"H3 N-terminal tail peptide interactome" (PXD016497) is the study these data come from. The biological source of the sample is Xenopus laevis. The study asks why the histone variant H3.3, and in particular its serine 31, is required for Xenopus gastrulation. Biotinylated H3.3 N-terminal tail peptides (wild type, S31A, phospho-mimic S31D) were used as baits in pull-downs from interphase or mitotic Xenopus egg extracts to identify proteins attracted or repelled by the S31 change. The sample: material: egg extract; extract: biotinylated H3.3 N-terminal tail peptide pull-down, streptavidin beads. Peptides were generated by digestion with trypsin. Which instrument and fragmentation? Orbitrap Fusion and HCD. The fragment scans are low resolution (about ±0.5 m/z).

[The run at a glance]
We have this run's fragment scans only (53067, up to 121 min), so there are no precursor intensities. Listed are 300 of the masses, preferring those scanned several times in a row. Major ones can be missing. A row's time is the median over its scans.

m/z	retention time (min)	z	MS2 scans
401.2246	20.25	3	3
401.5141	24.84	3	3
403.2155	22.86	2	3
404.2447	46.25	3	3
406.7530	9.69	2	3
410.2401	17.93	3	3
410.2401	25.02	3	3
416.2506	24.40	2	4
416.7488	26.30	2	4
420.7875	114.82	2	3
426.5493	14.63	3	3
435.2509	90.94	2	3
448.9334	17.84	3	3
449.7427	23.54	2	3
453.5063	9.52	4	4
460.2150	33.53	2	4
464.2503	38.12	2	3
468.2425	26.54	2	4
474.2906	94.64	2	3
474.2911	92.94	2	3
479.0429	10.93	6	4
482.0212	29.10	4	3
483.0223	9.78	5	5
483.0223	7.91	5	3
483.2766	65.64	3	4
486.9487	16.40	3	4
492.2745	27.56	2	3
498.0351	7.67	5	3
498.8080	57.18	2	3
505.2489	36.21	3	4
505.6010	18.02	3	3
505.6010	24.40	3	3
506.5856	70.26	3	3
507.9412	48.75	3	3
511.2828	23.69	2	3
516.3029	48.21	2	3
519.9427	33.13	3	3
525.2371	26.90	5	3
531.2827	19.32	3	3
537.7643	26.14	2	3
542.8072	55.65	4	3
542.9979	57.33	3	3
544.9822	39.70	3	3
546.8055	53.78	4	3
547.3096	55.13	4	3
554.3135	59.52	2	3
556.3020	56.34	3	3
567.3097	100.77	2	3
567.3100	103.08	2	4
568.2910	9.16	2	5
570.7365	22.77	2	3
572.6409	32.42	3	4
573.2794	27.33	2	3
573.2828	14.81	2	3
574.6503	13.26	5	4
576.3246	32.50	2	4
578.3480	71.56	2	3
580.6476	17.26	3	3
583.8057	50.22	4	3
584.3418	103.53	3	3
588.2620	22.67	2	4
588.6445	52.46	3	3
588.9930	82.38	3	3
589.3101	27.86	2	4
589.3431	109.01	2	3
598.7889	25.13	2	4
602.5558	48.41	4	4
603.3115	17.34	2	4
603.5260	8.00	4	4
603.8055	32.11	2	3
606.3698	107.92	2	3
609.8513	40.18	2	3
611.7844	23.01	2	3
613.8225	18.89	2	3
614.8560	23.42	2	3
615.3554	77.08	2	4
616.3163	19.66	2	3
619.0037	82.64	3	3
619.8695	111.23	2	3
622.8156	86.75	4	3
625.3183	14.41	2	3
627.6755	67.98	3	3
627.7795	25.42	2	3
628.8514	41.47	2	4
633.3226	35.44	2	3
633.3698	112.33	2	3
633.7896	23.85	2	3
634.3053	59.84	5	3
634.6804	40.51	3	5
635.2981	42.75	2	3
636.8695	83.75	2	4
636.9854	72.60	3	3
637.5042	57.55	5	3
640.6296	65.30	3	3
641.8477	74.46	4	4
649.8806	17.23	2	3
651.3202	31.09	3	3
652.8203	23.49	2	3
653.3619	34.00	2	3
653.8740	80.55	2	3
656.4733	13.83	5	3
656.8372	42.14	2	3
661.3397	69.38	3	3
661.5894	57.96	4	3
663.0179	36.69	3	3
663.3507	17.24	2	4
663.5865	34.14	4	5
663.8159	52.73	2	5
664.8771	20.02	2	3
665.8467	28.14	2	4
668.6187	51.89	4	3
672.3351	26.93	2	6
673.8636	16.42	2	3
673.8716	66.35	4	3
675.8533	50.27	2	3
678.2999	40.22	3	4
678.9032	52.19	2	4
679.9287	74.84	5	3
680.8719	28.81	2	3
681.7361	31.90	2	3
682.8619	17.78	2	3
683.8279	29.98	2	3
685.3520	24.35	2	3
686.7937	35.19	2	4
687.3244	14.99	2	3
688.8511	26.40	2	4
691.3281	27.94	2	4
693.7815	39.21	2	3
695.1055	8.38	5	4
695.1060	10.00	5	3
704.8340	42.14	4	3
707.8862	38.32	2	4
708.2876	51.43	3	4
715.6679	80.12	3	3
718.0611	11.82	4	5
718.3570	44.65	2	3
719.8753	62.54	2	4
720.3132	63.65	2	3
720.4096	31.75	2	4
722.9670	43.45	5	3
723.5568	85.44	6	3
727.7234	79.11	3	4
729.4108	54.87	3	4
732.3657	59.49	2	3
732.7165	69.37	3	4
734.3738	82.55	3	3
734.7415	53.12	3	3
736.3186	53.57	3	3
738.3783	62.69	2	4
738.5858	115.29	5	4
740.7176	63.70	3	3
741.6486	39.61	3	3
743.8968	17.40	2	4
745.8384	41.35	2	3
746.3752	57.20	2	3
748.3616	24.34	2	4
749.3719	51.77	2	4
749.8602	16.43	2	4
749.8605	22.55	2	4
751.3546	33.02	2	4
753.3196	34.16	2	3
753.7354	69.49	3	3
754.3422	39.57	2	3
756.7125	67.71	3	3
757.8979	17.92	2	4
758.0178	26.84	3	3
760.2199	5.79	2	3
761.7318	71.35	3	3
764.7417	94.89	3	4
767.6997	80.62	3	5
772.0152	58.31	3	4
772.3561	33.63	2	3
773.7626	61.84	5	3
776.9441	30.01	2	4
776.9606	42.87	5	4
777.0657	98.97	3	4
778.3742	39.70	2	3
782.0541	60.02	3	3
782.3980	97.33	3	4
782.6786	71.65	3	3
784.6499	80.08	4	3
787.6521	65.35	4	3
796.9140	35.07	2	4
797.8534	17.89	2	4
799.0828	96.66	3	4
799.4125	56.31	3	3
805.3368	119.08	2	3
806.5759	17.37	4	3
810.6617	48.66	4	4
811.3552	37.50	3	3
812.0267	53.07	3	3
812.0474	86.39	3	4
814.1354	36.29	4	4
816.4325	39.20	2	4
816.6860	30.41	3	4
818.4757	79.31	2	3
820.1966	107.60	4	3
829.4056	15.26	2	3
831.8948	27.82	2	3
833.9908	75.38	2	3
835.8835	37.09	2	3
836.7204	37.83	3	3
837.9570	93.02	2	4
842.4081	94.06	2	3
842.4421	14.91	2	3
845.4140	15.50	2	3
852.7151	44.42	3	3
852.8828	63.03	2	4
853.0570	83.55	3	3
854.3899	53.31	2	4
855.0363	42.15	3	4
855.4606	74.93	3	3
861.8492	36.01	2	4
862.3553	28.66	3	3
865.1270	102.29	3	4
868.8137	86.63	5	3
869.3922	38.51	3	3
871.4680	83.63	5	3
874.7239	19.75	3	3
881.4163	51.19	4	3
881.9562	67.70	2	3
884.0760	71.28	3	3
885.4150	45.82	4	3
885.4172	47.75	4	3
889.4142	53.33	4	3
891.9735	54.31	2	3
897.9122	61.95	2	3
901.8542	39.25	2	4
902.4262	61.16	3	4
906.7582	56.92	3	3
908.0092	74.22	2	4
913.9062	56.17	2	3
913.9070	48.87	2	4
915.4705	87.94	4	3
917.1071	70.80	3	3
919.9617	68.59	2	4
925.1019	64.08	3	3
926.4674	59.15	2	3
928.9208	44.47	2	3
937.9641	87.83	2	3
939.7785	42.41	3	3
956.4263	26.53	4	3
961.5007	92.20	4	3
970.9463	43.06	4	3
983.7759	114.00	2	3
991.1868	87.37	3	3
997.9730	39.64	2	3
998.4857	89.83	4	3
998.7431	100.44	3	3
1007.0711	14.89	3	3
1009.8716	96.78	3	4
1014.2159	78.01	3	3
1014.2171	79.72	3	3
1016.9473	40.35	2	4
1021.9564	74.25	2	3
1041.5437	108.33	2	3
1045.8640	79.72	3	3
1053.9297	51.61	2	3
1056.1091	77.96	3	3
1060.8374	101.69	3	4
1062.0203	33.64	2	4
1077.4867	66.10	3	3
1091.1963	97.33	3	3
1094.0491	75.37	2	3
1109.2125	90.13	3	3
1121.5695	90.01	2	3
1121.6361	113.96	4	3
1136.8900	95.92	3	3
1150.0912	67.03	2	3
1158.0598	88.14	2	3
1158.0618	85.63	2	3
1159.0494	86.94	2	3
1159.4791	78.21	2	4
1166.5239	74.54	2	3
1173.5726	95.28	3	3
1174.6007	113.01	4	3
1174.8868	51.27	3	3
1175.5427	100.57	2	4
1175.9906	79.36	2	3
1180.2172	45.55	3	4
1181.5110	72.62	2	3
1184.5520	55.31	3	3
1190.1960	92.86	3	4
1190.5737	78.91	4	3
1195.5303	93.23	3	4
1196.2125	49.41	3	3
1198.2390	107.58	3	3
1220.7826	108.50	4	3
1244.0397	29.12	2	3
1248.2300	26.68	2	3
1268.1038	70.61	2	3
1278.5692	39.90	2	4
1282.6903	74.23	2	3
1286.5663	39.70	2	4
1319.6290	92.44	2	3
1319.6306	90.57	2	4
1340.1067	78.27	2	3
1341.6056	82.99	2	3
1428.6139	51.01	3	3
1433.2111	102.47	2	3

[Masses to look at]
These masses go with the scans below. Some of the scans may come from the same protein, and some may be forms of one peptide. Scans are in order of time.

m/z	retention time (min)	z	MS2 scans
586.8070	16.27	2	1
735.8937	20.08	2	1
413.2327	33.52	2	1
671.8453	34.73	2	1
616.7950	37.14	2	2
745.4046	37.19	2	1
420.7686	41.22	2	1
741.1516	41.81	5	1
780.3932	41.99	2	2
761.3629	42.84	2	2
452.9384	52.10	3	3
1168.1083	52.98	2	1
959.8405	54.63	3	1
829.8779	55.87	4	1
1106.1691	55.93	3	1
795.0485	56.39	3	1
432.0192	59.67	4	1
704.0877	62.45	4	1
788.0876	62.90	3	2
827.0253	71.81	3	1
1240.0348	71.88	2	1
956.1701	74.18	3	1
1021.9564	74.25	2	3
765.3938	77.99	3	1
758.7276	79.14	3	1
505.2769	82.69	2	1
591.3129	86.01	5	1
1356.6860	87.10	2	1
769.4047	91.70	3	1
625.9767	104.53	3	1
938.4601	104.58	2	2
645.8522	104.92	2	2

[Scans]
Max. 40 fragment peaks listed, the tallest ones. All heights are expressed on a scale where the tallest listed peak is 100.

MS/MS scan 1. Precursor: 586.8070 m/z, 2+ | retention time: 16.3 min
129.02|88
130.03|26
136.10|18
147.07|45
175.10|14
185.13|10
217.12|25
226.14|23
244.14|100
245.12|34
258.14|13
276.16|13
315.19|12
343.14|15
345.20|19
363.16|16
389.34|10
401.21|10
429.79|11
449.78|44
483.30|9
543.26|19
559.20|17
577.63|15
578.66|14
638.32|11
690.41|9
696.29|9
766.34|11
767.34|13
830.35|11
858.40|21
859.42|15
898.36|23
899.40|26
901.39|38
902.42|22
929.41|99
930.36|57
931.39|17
Assignment: [Acetyl]-SQERFPAAPK, 99%
Source protein: Interferon-inducible double-stranded RNA-dependent protein kinase activator A homolog A (prkra-a, Q7ZYA5)
Assignments:
mz,ion
147.07,y1
244.14,y2
315.19,y3
483.30,y5
258.14,b2
543.26,b4
690.41,b5
858.40,b7
429.79,b7²⁺
929.41,b8
129.02,y1-H2O
226.14,y2-H2O
830.35,a7
577.63,precursor-H2O²⁺
859.42,b7+i
930.36,b8+i

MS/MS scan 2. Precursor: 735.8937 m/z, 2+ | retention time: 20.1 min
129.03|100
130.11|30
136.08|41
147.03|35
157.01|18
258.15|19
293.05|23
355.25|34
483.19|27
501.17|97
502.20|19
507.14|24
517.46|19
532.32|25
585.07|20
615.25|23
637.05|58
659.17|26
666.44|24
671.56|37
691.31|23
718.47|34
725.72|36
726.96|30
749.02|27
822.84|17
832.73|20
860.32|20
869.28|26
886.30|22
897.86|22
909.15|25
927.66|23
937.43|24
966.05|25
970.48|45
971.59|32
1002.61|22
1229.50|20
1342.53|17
Assignment: KLLDDASNIPQEK, 99%
Source protein: Sulfotransferase (sult6b1.5.L, A0A8J1KMX0)
Assignments:
mz,ion
147.03,y1
501.17,y4
886.30,y8
1229.50,y11
615.25,y11²⁺
1342.53,y12
671.56,y12²⁺
355.25,b3
585.07,b5
970.48,b9
129.03,y1-H2O
258.15,y2-H2O
483.19,y4-H2O
869.28,y8-NH3
502.20,y4+i
971.59,b9+i

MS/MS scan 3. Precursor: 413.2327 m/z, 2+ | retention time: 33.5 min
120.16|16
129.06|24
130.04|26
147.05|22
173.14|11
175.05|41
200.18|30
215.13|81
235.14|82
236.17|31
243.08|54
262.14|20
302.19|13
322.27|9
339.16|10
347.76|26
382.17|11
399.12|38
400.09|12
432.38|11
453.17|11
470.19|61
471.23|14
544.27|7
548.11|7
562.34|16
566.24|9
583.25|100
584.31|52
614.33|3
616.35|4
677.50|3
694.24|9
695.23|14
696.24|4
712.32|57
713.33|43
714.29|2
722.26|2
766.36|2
Assignment: ELLGHTR, 30% / QLNPPTR, 15% / something unlisted, 55%
Another sequence also explains some of the peaks.
Source protein: Coronin (LOC121399394, A0A8J1M4G5), if the peptide is right
Assignments (best match):
mz,ion
175.05,y1
470.19,y4
583.25,y5
243.08,b2
453.17,y4-NH3
566.24,y5-NH3
215.13,a2
471.23,y4+i

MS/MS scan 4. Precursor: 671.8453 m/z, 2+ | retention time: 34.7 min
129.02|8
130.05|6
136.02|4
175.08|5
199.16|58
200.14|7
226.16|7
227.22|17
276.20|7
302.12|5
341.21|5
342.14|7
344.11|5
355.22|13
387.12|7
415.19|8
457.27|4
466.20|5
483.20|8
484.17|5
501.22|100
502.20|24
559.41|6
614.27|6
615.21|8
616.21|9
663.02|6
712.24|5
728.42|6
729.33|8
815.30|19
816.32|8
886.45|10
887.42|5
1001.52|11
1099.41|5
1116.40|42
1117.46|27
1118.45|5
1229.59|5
Relative to scan 2, the neutral mass is about 128.10 Da lighter. Recurring here: that scan's y4, y8 and y11. Moved by the same mass: scan 2's b3 to 227.22 (b2 here), b5 to 457.27 (b4 here).
Assignment: LLDDASNIPQEK, 99%
Source protein: Sulfotransferase (sult6b1.5.L, A0A8J1KMX0)
Assignments:
mz,ion
276.20,y2
501.22,y4
614.27,y5
728.42,y6
815.30,y7
886.45,y8
1001.52,y9
1116.40,y10
1229.59,y11
227.22,b2
342.14,b3
457.27,b4
615.21,b6
729.33,b7
129.02,y1-H2O
387.12,y3-NH3
483.20,y4-H2O
1099.41,y10-NH3
712.24,b7-NH3
199.16,a2
663.02,precursor-H2O²⁺
502.20,y4+i
816.32,y7+i
887.42,y8+i
1117.46,y10+i

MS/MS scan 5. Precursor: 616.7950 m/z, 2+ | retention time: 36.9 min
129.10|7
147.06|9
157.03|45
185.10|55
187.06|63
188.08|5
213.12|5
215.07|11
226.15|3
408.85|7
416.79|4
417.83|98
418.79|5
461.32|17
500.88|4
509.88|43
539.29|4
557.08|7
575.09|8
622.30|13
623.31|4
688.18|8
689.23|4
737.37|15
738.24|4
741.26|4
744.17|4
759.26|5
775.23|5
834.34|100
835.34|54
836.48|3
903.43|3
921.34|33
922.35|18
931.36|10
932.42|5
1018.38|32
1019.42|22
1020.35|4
Assignment: DVPSPDTCSAIK, 99%
Source protein: Zona pellucida sperm-binding protein 4 (zp4.S, Q91673)
Assignments:
mz,ion
147.06,y1
622.30,y6
737.37,y7
834.34,y8
417.83,y8²⁺
921.34,y9
461.32,y9²⁺
1018.38,y10
509.88,y10²⁺
215.07,b2
129.10,y1-H2O
903.43,y9-H2O
187.06,a2
623.31,y6+i
738.24,y7+i
835.34,y8+i
922.35,y9+i
1019.42,y10+i

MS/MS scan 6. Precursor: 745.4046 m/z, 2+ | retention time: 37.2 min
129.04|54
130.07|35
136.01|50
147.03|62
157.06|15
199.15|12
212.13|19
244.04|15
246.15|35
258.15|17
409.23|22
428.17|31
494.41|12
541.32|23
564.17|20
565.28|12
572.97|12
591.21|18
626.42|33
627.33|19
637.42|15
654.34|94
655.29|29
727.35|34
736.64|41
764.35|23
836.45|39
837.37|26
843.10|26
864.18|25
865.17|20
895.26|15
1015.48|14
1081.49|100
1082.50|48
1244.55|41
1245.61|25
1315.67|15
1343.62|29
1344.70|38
Assignment: RSPLSIPNTDYVK, 99%
Source protein: Interferon-inducible double-stranded RNA-dependent protein kinase activator A homolog A (prkra-a, Q7ZYA5) (or a close relative)
Assignments:
mz,ion
147.03,y1
246.15,y2
409.23,y3
836.45,y7
244.04,b2
541.32,b5
654.34,b6
1081.49,b10
1244.55,b11
1343.62,b12
129.04,a1
1315.67,y12-H2O or a12
736.64,precursor-H2O²⁺
136.01,imm. Y
655.29,b6+i
837.37,y7+i
1082.50,b10+i
1245.61,b11+i

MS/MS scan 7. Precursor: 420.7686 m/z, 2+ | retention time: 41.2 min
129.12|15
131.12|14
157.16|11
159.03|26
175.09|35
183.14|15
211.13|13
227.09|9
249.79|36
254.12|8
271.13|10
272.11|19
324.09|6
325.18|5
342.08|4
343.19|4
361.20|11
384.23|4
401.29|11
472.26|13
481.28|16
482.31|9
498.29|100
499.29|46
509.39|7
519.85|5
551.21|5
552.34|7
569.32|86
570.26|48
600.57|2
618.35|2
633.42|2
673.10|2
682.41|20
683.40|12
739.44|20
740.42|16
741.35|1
Assignment: TGIAPLLR, 99%
Source protein: Zona pellucida sperm-binding protein 4 (zp4.S, Q91673)
Assignments:
mz,ion
175.09,y1
401.29,y3
498.29,y4
249.79,y4²⁺
569.32,y5
682.41,y6
739.44,y7
159.03,b2
272.11,b3
343.19,b4
157.16,y1-H2O
271.13,y2-NH3
384.23,y3-NH3
481.28,y4-NH3
552.34,y5-NH3
254.12,b3-H2O
131.12,a2

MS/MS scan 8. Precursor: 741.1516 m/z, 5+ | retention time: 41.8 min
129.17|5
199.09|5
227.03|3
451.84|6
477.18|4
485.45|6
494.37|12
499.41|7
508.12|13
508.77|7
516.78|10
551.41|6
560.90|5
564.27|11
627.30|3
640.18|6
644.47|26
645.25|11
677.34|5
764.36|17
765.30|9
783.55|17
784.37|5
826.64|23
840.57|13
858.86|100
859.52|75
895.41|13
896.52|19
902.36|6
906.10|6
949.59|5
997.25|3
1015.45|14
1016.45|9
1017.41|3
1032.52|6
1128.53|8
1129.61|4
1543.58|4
Assignment: KEKEEEELLPESERPEMLSEQEHMSISGSSAR, 90%
Source protein: Poly(U)-binding-splicing factor PUF60 isoform X1 (puf60.L, A0A8J0VKP7)
Assignments:
mz,ion
477.18,y5
564.27,y6
677.34,y7
764.36,y8
895.41,y9
1032.52,y10
516.78,y10²⁺
783.55,y21³⁺
826.64,y22³⁺
858.86,y23³⁺
896.52,y24³⁺
644.47,b5
902.36,b7
451.84,b7²⁺
1015.45,b8
508.12,b8²⁺
1128.53,b9
627.30,b5-NH3
765.30,y8+i
1016.45,b8+i
1129.61,b9+i

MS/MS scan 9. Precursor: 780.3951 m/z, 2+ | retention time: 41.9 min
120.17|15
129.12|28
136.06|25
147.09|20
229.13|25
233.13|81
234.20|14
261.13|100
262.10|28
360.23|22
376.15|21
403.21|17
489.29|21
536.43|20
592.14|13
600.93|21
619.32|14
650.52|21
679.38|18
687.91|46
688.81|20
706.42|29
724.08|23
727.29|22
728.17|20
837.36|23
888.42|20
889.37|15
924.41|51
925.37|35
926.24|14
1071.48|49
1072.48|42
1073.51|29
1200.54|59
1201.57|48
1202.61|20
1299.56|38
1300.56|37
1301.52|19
Assignment: IFVEFSMSSEKQK, 99%
Source protein: Poly(U)-binding-splicing factor PUF60 isoform X1 (puf60.L, A0A8J0VKP7)
Assignments:
mz,ion
147.09,y1
403.21,y3
619.32,y5
706.42,y6
837.36,y7
924.41,y8
1071.48,y9
536.43,y9²⁺
1200.54,y10
600.93,y10²⁺
1299.56,y11
650.52,y11²⁺
724.08,y12²⁺
261.13,b2
360.23,b3
489.29,b4
129.12,y1-H2O
233.13,a2
120.17,imm. F
925.37,y8+i
1072.48,y9+i
1201.57,y10+i
1300.56,y11+i

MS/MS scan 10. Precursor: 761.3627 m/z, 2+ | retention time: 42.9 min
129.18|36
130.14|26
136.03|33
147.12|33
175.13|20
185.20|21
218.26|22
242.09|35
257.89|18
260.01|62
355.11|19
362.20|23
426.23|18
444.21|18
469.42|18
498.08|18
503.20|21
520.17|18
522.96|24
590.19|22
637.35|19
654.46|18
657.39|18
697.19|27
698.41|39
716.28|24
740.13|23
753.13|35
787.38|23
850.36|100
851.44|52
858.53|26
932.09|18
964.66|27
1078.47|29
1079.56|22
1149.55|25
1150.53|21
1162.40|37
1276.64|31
Assignment: DGSLANNPYSGDLAK, 99%
Source protein: UBA domain-containing protein (XELAEV_18042931mg, A0A974H6G5)
Assignments:
mz,ion
147.12,y1
218.26,y2
503.20,y5
590.19,y6
850.36,y8
964.66,y9
1078.47,y10
1149.55,y11
260.01,b3
444.21,b5
129.18,y1-H2O
242.09,b3-H2O
355.11,b4-H2O
426.23,b5-H2O
136.03,imm. Y
851.44,y8+i
1079.56,y10+i
1150.53,y11+i

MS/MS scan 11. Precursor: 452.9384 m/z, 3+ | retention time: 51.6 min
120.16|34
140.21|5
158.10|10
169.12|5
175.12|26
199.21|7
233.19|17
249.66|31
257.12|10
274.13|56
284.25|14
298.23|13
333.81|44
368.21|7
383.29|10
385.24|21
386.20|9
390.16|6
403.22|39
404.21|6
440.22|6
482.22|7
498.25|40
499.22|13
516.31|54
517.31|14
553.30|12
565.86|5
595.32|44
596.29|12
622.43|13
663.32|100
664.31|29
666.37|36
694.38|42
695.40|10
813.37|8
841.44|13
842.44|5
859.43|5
Assignment: ILRDPVFLEVR, 99%
Source protein: Zona pellucida sperm-binding protein 4 (zp4.S, Q91673)
Assignments:
mz,ion
175.12,y1
274.13,y2
403.22,y3
516.31,y4
663.32,y5
859.43,y7
565.86,y9²⁺
622.43,y10²⁺
383.29,b3
498.25,b4
249.66,b4²⁺
595.32,b5
298.23,b5²⁺
694.38,b6
841.44,b7
158.10,y1-NH3
257.12,y2-NH3
385.24,y3-H2O
199.21,a2
120.16,imm. F
404.21,y3+i
517.31,y4+i
596.29,b5+i
664.31,y5+i
695.40,b6+i

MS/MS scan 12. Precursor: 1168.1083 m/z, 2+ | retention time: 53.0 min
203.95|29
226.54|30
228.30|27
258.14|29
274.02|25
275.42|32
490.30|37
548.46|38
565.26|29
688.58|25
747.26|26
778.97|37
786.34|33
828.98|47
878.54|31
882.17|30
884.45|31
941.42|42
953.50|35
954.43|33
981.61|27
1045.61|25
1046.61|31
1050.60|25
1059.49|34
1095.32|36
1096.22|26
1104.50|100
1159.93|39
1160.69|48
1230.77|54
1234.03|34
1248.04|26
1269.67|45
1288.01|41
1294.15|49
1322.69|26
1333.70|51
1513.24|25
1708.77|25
Assignment: KPPNQMQENPVGSLQELAVQK, 90%
Source protein: Interferon-inducible double-stranded RNA-dependent protein kinase activator A homolog A (prkra-a, Q7ZYA5) (or a close relative)
Assignments:
mz,ion
275.42,y2
1104.50,y20²⁺
226.54,b2
565.26,b5
953.50,b8
981.61,b18²⁺
258.14,y2-NH3
548.46,b5-NH3
1050.60,b9-NH3
1095.32,b20²⁺ or y20-H2O²⁺

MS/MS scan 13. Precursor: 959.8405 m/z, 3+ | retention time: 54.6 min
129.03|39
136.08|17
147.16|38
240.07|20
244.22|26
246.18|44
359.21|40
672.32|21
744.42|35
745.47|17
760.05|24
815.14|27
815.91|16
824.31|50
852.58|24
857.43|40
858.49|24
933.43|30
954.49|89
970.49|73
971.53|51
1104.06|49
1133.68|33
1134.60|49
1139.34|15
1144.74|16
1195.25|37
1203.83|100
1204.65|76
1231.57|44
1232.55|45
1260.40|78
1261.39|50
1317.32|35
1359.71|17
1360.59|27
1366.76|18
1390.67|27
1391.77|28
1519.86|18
Assignment: FGAVNRVIIYQEKQGEEEDAEIIVK, 99%
Source protein: Poly(U)-binding-splicing factor PUF60 isoform X1 (puf60.L, A0A8J0VKP7)
Assignments:
mz,ion
147.16,y1
246.18,y2
359.21,y3
672.32,y6
1231.57,y11
1359.71,y12
954.49,y16²⁺
1195.25,y20²⁺
857.43,b8
970.49,b9
1133.68,b10
1390.67,b12
760.05,b13²⁺
824.31,b14²⁺
852.58,b15²⁺
1139.34,b20²⁺
1203.83,b21²⁺
1260.40,b22²⁺
129.03,y1-H2O
815.14,b14-H2O²⁺
744.42,b7 or y13²⁺
136.08,imm. Y
858.49,b8+i
971.53,b9+i
1391.77,b12+i

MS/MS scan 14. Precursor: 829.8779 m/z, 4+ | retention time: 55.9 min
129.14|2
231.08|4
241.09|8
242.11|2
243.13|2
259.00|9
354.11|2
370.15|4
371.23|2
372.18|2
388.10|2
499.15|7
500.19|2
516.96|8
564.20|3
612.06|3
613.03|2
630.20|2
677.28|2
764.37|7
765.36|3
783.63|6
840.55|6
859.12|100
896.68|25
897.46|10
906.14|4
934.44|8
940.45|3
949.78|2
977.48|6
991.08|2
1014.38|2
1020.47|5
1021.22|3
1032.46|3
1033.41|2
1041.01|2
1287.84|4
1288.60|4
Against scan 8, the neutral mass is about 385.24 Da lighter. The peaks in common include scan 8's y6, y7, y8, y10, y23³⁺ and y24³⁺. Moved by the same mass: that scan's b5 to 259.00 (b2 here), b8 to 630.20 (b5 here).
Assignment: EEEELLPESERPEMLSEQEHMSISGSSAR, 99%
Source protein: Poly(U)-binding-splicing factor PUF60 isoform X1 (puf60.L, A0A8J0VKP7)
Assignments:
mz,ion
564.20,y6
677.28,y7
764.37,y8
1032.46,y10
859.12,y23³⁺
896.68,y24³⁺
259.00,b2
388.10,b3
630.20,b5
949.78,b16²⁺
241.09,b2-H2O
370.15,b3-H2O
499.15,b4-H2O
231.08,a2
500.19,b4-H2O+i
765.36,y8+i
1033.41,y10+i

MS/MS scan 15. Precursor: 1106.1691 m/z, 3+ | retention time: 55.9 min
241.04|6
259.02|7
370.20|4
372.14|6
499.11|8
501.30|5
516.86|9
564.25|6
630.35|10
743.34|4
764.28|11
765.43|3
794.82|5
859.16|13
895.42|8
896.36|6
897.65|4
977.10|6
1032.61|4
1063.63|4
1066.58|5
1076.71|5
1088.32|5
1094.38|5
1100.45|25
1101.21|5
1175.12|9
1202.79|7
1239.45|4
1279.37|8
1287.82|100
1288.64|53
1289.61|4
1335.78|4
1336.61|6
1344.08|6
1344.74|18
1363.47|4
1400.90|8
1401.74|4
Same neutral mass as scan 14, in a different charge state and at about the same time. The peaks in common include scan 14's b2, b5, y6, y8, y10 and y23³⁺.
Assignment: EEEELLPESERPEMLSEQEHMSISGSSAR, 90%
Source protein: Poly(U)-binding-splicing factor PUF60 isoform X1 (puf60.L, A0A8J0VKP7)
Assignments:
mz,ion
564.25,y6
764.28,y8
895.42,y9
1032.61,y10
516.86,y10²⁺
1066.58,y19²⁺
1287.82,y23²⁺
859.16,y23³⁺
1344.08,y24²⁺
1400.90,y25²⁺
259.02,b2
630.35,b5
743.34,b6
241.04,b2-H2O
370.20,b3-H2O
499.11,b4-H2O
1100.45,precursor-H2O³⁺
765.43,y8+i
896.36,y9+i

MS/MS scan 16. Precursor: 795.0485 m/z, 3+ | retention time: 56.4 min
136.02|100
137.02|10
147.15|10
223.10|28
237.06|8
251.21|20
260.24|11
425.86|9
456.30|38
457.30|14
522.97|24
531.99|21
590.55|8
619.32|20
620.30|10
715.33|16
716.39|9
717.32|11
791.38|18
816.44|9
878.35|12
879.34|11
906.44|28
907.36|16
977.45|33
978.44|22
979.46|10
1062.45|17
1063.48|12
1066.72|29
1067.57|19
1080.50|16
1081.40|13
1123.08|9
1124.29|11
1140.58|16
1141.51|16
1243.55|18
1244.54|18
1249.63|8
Assignment: IARDMQYTTYYADGDYPVIK, 99%
Source protein: Zona pellucida sperm-binding protein 4 (zp4.S, Q91673)
Assignments:
mz,ion
147.15,y1
260.24,y2
456.30,y4
619.32,y5
791.38,y7
906.44,y8
977.45,y9
1140.58,y10
715.33,b6
878.35,b7
1080.50,b9
1243.55,b10
717.32,y6-NH3
816.44,b14-H2O²⁺
1062.45,b18²⁺ or b9-H2O
136.02,imm. Y
457.30,y4+i
620.30,y5+i
907.36,y8+i
978.44,y9+i
1081.40,b9+i

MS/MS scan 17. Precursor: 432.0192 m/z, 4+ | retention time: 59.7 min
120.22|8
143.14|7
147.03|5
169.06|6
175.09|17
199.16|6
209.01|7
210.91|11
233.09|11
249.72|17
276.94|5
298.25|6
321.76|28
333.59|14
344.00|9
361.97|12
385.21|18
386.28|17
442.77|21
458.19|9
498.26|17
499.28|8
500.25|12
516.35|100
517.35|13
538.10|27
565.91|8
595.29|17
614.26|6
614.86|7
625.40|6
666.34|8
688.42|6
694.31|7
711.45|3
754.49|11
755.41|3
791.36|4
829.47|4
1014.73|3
Compared with scan 11, this peptide measures about 368.25 Da heavier. Shared peaks include scan 11's b4, b4²⁺, b5, b5²⁺, b6 and y1.
Assignment: ILRDPVFLEVRVLR, 99%
Source protein: Zona pellucida sperm-binding protein 4 (zp4.S, Q91673)
Assignments:
mz,ion
175.09,y1
321.76,y5²⁺
442.77,y7²⁺
516.35,y8²⁺
565.91,y9²⁺
614.86,y10²⁺
500.25,y12³⁺
538.10,y13³⁺
498.26,b4
249.72,b4²⁺
595.29,b5
298.25,b5²⁺
694.31,b6
625.40,y5-NH3
754.49,y6-NH3
209.01,b2-H2O
199.16,a2
666.34,a6
120.22,imm. F
499.28,b4+i
755.41,y6-NH3+i

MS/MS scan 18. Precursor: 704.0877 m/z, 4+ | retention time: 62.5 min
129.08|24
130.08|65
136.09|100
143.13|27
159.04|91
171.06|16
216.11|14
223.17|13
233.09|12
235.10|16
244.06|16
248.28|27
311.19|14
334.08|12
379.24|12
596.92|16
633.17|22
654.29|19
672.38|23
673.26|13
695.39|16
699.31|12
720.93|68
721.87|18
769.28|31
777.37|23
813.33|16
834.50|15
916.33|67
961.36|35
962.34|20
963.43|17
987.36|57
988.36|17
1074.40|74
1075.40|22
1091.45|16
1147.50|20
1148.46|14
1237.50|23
Assignment: MDRTEISQWILPHDYDHADLETK, 90%
Source protein: reticulocalbin 3 L homeolog isoform X1 (rcn3.L, A0A8J0T8K1)
Assignments:
mz,ion
248.28,y2
813.33,y7
1091.45,y9
672.38,y11²⁺
720.93,y12²⁺
777.37,y13²⁺
633.17,b5
961.36,b8
1147.50,b9
129.08,y1-H2O
130.08,y1-NH3
1074.40,y9-NH3
136.09,imm. Y
159.04,imm. W
962.34,b8+i
1075.40,y9-NH3+i
1148.46,b9+i

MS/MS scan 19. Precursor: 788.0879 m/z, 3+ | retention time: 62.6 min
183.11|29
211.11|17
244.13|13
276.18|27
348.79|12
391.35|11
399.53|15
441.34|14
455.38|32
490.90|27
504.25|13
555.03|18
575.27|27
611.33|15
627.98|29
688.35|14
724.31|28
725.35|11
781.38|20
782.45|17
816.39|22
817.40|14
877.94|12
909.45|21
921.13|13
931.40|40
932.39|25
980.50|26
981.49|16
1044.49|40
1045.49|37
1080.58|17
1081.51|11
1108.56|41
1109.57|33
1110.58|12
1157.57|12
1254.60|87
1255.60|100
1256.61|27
Assignment: VGRPSNIGQAQPIIDQLAEEAR, 99%
Source protein: Poly(U)-binding-splicing factor PUF60 isoform X1 (puf60.L, A0A8J0VKP7)
Assignments:
mz,ion
504.25,y4
575.27,y5
688.35,y6
816.39,y7
931.40,y8
1044.49,y9
1157.57,y10
1254.60,y11
627.98,y11²⁺
611.33,b6
724.31,b7
781.38,b8
391.35,b8²⁺
909.45,b9
455.38,b9²⁺
980.50,b10
490.90,b10²⁺
1108.56,b11
555.03,b11²⁺
921.13,b18-H2O²⁺
725.35,b7+i
817.40,y7+i
932.39,y8+i
981.49,b10+i
1109.57,b11+i

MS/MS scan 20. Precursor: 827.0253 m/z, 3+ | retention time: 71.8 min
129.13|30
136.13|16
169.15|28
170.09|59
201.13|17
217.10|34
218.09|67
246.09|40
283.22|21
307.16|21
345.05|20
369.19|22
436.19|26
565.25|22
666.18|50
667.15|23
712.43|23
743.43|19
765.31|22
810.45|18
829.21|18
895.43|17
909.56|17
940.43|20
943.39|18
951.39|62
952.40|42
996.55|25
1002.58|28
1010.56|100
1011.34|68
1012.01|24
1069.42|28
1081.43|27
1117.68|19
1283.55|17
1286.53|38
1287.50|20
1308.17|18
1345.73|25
Assignment: NMVDPRDIDDDLEGEVTEECGK, 99%
Source protein: Poly(U)-binding-splicing factor PUF60 isoform X1 (puf60.L, A0A8J0VKP7)
Assignments:
mz,ion
307.16,y3
436.19,y4
565.25,y5
283.22,y5²⁺
666.18,y6
765.31,y7
951.39,y9
712.43,y13²⁺
1010.56,y18²⁺
1117.68,y20²⁺
246.09,b2
345.05,b3
1286.53,b11
129.13,y1-H2O
810.45,b7-H2O
218.09,a2
667.15,y6+i
952.40,y9+i
1287.50,b11+i

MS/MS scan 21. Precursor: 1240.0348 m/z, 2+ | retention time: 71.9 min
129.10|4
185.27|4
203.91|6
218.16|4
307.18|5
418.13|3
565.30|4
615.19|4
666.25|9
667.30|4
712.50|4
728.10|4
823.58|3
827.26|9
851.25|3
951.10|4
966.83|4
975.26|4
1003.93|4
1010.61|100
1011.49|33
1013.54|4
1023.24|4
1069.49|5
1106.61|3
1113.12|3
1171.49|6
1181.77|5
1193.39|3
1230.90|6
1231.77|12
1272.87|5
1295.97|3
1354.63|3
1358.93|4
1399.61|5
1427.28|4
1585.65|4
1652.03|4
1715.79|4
The same neutral mass as scan 20, at another charge and at about the same time. Shared peaks include scan 20's y3, y5, y6, y13²⁺ and y18²⁺.
Assignment: NMVDPRDIDDDLEGEVTEECGK, 99%
Source protein: Poly(U)-binding-splicing factor PUF60 isoform X1 (puf60.L, A0A8J0VKP7)
Assignments:
mz,ion
307.18,y3
565.30,y5
666.25,y6
1193.39,y11
712.50,y13²⁺
1010.61,y18²⁺
1171.49,b10
1399.61,b12
1585.65,b14
129.10,y1-H2O
418.13,y4-H2O
218.16,a2
1231.77,precursor-NH3²⁺
667.30,y6+i

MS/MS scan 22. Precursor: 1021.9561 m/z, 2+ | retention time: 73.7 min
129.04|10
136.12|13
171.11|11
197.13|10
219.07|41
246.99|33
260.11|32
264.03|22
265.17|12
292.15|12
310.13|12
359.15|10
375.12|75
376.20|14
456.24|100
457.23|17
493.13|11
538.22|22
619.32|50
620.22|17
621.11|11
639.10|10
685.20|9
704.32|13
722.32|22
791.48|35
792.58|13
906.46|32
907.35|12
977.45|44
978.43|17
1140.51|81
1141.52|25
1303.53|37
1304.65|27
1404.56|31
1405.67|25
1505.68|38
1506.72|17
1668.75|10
Relative to scan 16, the neutral mass is about 340.23 Da lighter. Shared peaks include scan 16's y2, y4, y5, y7, y8, y9 and y10. Shifted by that mass: scan 16's b6 to 375.12 (b3 here), b7 to 538.22 (b4 here).
Assignment: DMQYTTYYADGDYPVIK, 99%
Source protein: Zona pellucida sperm-binding protein 4 (zp4.S, Q91673)
Assignments:
mz,ion
260.11,y2
359.15,y3
456.24,y4
619.32,y5
791.48,y7
906.46,y8
977.45,y9
1140.51,y10
1303.53,y11
1404.56,y12
1505.68,y13
1668.75,y14
246.99,b2
375.12,b3
538.22,b4
639.10,b5
129.04,y1-H2O
722.32,b6-H2O
219.07,a2
136.12,imm. Y
376.20,b3+i
457.23,y4+i
620.22,y5+i
792.58,y7+i
907.35,y8+i
978.43,y9+i
1141.52,y10+i
1304.65,y11+i
1405.67,y12+i
1506.72,y13+i

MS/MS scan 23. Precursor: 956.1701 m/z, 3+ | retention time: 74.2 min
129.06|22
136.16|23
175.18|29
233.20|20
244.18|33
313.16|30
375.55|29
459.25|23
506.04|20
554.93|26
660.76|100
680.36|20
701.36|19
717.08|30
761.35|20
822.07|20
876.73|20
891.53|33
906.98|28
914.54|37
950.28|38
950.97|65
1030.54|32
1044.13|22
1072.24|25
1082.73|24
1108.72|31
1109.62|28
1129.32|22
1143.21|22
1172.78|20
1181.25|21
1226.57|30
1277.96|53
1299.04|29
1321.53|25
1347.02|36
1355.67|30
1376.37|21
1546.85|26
Assignment: VGRPSNIGQAQPIIDQLAEEARSFNR, 90%
Source protein: Poly(U)-binding-splicing factor PUF60 isoform X1 (puf60.L, A0A8J0VKP7)
Assignments:
mz,ion
175.18,y1
660.76,y11²⁺
1072.24,y19²⁺
1277.96,y23²⁺
1355.67,y24²⁺
313.16,b3
1108.72,b11
1546.85,b15
1172.78,b22²⁺
1347.02,b25²⁺
891.53,b9-H2O
129.06,a2
554.93,b11²⁺ or y14³⁺
950.28,precursor-H2O³⁺

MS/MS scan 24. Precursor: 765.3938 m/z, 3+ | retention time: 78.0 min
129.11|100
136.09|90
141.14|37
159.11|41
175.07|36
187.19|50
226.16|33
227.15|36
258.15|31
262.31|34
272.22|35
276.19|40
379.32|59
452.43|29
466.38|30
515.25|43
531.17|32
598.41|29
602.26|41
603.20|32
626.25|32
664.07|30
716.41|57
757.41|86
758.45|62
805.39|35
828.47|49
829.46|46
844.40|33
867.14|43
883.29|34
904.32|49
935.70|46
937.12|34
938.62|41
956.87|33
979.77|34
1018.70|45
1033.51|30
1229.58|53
Assignment: TGVFQLTDKGLTEFPEDLQR, 90%
Source protein: Leucine-rich repeat-containing protein 57 (lrrc57, Q6INV3)
Assignments:
mz,ion
175.07,y1
531.17,y4
757.41,y6
379.32,y6²⁺
904.32,y7
452.43,y7²⁺
1033.51,y8
159.11,b2
258.15,b3
515.25,b5-H2O or b10-H2O²⁺

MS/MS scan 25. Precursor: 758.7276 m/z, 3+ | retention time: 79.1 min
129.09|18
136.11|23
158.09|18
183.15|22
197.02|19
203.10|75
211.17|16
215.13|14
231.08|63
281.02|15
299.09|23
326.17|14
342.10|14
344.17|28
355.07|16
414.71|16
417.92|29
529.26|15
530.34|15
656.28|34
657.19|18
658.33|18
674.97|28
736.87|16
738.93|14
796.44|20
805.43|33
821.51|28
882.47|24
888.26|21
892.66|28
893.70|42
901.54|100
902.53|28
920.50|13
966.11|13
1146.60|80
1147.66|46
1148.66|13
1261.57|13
Assignment: MVLEPLDTNDPEVYEIIRK, 99%
Source protein: Serine hydroxymethyltransferase (shmt1.L, Q8AVC0)
Assignments:
mz,ion
529.26,y4
821.51,y6
920.50,y7
1146.60,y9
1261.57,y10
738.93,y12²⁺
796.44,y13²⁺
901.54,y15²⁺
966.11,y16²⁺
231.08,b2
344.17,b3
129.09,y1-H2O
892.66,y15-H2O²⁺
326.17,b3-H2O
203.10,a2
136.11,imm. Y
1147.66,y9+i

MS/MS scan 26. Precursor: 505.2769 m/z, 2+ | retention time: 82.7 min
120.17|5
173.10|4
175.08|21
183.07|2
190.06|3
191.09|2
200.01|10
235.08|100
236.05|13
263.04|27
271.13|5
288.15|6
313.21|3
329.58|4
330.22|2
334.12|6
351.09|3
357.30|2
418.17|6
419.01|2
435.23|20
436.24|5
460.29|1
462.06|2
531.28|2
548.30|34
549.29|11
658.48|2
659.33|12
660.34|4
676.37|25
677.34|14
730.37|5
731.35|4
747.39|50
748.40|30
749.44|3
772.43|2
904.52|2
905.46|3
Assignment: DFAQIFLR, 99%
Source protein: Sulfotransferase (sult6b1.5.L, A0A8J1KMX0)
Assignments:
mz,ion
175.08,y1
288.15,y2
435.23,y3
548.30,y4
676.37,y5
747.39,y6
263.04,b2
334.12,b3
462.06,b4
271.13,y2-NH3
418.17,y3-NH3
531.28,y4-NH3
659.33,y5-NH3
730.37,y6-NH3
235.08,a2
120.17,imm. F
419.01,y3-NH3+i
436.24,y3+i
549.29,y4+i
660.34,y5-NH3+i
677.34,y5+i
748.40,y6+i

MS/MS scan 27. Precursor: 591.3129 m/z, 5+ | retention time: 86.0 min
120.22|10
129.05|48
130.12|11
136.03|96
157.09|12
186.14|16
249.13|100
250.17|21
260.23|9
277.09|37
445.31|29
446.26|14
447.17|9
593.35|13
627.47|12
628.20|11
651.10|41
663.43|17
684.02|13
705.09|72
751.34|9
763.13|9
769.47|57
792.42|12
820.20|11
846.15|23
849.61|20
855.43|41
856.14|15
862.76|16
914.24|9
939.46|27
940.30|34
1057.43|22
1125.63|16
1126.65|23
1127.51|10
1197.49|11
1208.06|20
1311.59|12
Assignment: IYIASVHQDLSDEDIKSVFEAFGKIK, 90%
Source protein: Poly(U)-binding-splicing factor PUF60 isoform X1 (puf60.L, A0A8J0VKP7)
Assignments:
mz,ion
260.23,y2
445.31,y4
663.43,y6
792.42,y7
939.46,y8
1125.63,y10
627.47,y11²⁺
684.02,y12²⁺
769.47,y20³⁺
855.43,y23³⁺
277.09,b2
856.14,b23³⁺
129.05,y1-H2O
249.13,a2
120.22,imm. F
136.03,imm. Y

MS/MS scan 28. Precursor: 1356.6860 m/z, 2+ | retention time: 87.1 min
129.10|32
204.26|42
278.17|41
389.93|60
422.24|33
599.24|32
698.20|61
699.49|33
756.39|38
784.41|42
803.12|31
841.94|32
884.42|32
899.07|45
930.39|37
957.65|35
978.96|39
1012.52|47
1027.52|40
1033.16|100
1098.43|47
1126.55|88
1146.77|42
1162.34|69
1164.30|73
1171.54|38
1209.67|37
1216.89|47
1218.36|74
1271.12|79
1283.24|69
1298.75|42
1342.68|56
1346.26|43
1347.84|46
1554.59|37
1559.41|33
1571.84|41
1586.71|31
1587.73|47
Assignment: IYIASVHQDLSDEDIKSVFEAFGK selected as M+1, 99%
Source protein: Poly(U)-binding-splicing factor PUF60 isoform X1 (puf60.L, A0A8J0VKP7)
Assignments:
mz,ion
204.26,y2
422.24,y4
698.20,y6
884.42,y8
1012.52,y9
1571.84,y14
1033.16,y18²⁺
1218.36,y22²⁺
784.41,b7
1027.52,b9
1342.68,b12
1586.71,b14
1283.24,b23²⁺
129.10,y1-H2O
1209.67,b11-H2O

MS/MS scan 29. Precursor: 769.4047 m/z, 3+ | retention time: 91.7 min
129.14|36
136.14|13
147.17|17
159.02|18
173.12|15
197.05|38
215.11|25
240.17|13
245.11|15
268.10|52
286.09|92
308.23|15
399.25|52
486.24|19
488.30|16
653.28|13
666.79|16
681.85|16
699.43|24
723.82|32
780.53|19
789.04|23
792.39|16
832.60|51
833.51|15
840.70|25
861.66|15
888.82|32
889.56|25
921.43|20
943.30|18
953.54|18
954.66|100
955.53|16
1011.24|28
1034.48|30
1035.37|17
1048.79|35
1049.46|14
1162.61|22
Assignment: [Acetyl]-ATAIMLSVDSIKLENGQSTSAK, 99%
Source protein: Poly(U)-binding-splicing factor PUF60 isoform X1 (puf60.L, A0A8J0VKP7)
Assignments:
mz,ion
147.17,y1
792.39,y8
921.43,y9
1034.48,y10
1162.61,y11
681.85,y13²⁺
789.04,y15²⁺
832.60,y16²⁺
888.82,y17²⁺
954.66,y18²⁺
1011.24,y19²⁺
215.11,b2
286.09,b3
399.25,b4
129.14,y1-H2O
197.05,b2-H2O
268.10,b3-H2O
1035.37,y10+i

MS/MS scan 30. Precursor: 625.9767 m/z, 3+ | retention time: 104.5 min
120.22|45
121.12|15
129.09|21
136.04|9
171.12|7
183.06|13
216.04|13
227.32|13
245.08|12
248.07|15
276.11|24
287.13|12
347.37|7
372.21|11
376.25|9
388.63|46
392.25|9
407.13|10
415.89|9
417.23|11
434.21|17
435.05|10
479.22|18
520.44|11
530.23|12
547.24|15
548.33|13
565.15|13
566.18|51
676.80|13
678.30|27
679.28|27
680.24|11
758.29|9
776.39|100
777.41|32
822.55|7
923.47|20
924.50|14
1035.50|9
Assignment: TNAFIMFQFPLSCGATK, 99%
Source protein: Zona pellucida sperm-binding protein 4 (zp4.S, Q91673)
Assignments:
mz,ion
248.07,y2
376.25,y4
479.22,y5
566.18,y6
679.28,y7
776.39,y8
388.63,y8²⁺
923.47,y9
216.04,b2
287.13,b3
434.21,b4
547.24,b5
678.30,b6
129.09,y1-H2O
417.23,b4-NH3
530.23,b5-NH3
120.22,imm. F
680.24,y7+i
777.41,y8+i
924.50,y9+i

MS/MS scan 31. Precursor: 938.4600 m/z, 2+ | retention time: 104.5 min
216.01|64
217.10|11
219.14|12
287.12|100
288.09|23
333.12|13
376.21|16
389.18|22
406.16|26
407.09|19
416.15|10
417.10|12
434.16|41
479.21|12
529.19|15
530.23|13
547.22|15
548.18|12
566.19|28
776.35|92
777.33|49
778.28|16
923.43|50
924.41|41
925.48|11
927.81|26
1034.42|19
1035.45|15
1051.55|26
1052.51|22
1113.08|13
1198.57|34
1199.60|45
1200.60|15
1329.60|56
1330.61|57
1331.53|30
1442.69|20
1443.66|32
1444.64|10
The same neutral mass as scan 30, at another charge and at about the same time. The peaks in common include scan 30's b3, b4, b5, y4, y5, y6, y8 and y9.
Assignment: TNAFIMFQFPLSCGATK, 99%
Source protein: Zona pellucida sperm-binding protein 4 (zp4.S, Q91673)
Assignments:
mz,ion
376.21,y4
479.21,y5
566.19,y6
776.35,y8
389.18,y8²⁺
923.43,y9
1051.55,y10
1198.57,y11
1329.60,y12
1442.69,y13
216.01,b2
287.12,b3
434.16,b4
547.22,b5
1034.42,y10-NH3
416.15,b4-H2O
417.10,b4-NH3
529.19,b5-H2O
406.16,a4
777.33,y8+i
1035.45,y10-NH3+i
1330.61,y12+i

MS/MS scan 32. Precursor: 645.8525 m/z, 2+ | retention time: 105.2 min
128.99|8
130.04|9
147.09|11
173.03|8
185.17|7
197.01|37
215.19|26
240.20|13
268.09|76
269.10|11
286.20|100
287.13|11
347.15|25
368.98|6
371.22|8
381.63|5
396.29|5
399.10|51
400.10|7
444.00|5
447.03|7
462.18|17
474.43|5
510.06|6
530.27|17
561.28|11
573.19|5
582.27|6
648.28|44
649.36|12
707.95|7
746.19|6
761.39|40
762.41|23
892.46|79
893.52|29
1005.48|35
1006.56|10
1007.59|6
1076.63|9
Against scan 29, the neutral mass is about 1015.50 Da lighter. Recurring here: that scan's b2, b3, b4 and y1.
Assignment: [Acetyl]-ATAIMLSVDSIK, 99%
Source protein: Poly(U)-binding-splicing factor PUF60 isoform X1 (puf60.L, A0A8J0VKP7)
Assignments:
mz,ion
147.09,y1
347.15,y3
462.18,y4
561.28,y5
648.28,y6
761.39,y7
381.63,y7²⁺
892.46,y8
1005.48,y9
1076.63,y10
215.19,b2
286.20,b3
399.10,b4
530.27,b5
128.99,y1-H2O
130.04,y1-NH3
197.01,b2-H2O
268.09,b3-H2O
371.22,a4
400.10,b4+i
649.36,y6+i
762.41,y7+i
893.52,y8+i
1006.56,y9+i

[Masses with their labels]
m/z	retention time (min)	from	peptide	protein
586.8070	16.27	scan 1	[Acetyl]-SQERFPAAPK	prkra-a
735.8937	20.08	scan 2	KLLDDASNIPQEK	sult6b1.5.L
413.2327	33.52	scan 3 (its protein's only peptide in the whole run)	ELLGHTR (only a guess)	Coronin (A0A8J1M4G5), if the peptide is right (rests on one peptide)
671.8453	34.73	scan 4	LLDDASNIPQEK	sult6b1.5.L
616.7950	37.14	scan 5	DVPSPDTCSAIK	zp4.S
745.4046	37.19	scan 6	RSPLSIPNTDYVK	prkra-a (or a close relative)
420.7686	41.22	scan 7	TGIAPLLR	zp4.S
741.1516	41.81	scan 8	KEKEEEELLPESERPEMLSEQEHMSISGSSAR	puf60.L
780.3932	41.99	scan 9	IFVEFSMSSEKQK	puf60.L
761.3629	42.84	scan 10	DGSLANNPYSGDLAK	UBA domain-containing protein (A0A974H6G5)
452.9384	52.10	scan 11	ILRDPVFLEVR	zp4.S
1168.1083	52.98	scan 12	KPPNQMQENPVGSLQELAVQK	prkra-a (or a close relative)
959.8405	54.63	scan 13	FGAVNRVIIYQEKQGEEEDAEIIVK	puf60.L
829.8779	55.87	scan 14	EEEELLPESERPEMLSEQEHMSISGSSAR	puf60.L
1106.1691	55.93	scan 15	EEEELLPESERPEMLSEQEHMSISGSSAR	puf60.L
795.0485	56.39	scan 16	IARDMQYTTYYADGDYPVIK	zp4.S
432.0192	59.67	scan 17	ILRDPVFLEVRVLR	zp4.S
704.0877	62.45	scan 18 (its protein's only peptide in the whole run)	MDRTEISQWILPHDYDHADLETK	rcn3.L (rests on one peptide)
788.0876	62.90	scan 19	VGRPSNIGQAQPIIDQLAEEAR	puf60.L
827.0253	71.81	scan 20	NMVDPRDIDDDLEGEVTEECGK	puf60.L
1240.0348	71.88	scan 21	NMVDPRDIDDDLEGEVTEECGK	puf60.L
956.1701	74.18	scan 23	VGRPSNIGQAQPIIDQLAEEARSFNR	puf60.L
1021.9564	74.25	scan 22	DMQYTTYYADGDYPVIK	zp4.S
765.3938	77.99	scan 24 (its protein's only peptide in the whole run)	TGVFQLTDKGLTEFPEDLQR	lrrc57 (rests on one peptide)
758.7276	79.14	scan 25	MVLEPLDTNDPEVYEIIRK	shmt1.L
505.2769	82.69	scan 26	DFAQIFLR	sult6b1.5.L
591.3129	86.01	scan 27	IYIASVHQDLSDEDIKSVFEAFGKIK	puf60.L
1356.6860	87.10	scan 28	IYIASVHQDLSDEDIKSVFEAFGK selected as M+1	puf60.L
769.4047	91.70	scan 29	[Acetyl]-ATAIMLSVDSIKLENGQSTSAK	puf60.L
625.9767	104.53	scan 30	TNAFIMFQFPLSCGATK	zp4.S
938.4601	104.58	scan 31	TNAFIMFQFPLSCGATK	zp4.S
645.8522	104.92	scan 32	[Acetyl]-ATAIMLSVDSIK	puf60.L

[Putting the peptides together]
- Scans 1, 6 and 12: 3 peptides of Interferon-inducible double-stranded RNA-dependent protein kinase activator A homolog A (prkra-a, Q7ZYA5). These scans cover residues 2-11, 115-135 and 227-239 of its 309 residues. 2 of the peptides could also come from a close relative.
- Scans 2, 4 and 26: 3 peptides of Sulfotransferase (sult6b1.5.L, A0A8J1KMX0). These scans cover residues 13-25 and 251-258 of its 301 residues.
- Scans 5, 7, 11, 16, 17, 22, 30 and 31: 7 peptides of Zona pellucida sperm-binding protein 4 (zp4.S, Q91673). These scans cover residues 130-141, 226-242, 286-293 and 317-350 of its 544 residues.
- Scans 8, 9, 13, 14, 15, 19, 20, 21, 23, 27, 28, 29 and 32: 11 peptides of Poly(U)-binding-splicing factor PUF60 isoform X1 (puf60.L, A0A8J0VKP7). These scans cover residues 2-23, 172-223, 387-418 and 438-497 of its 529 residues.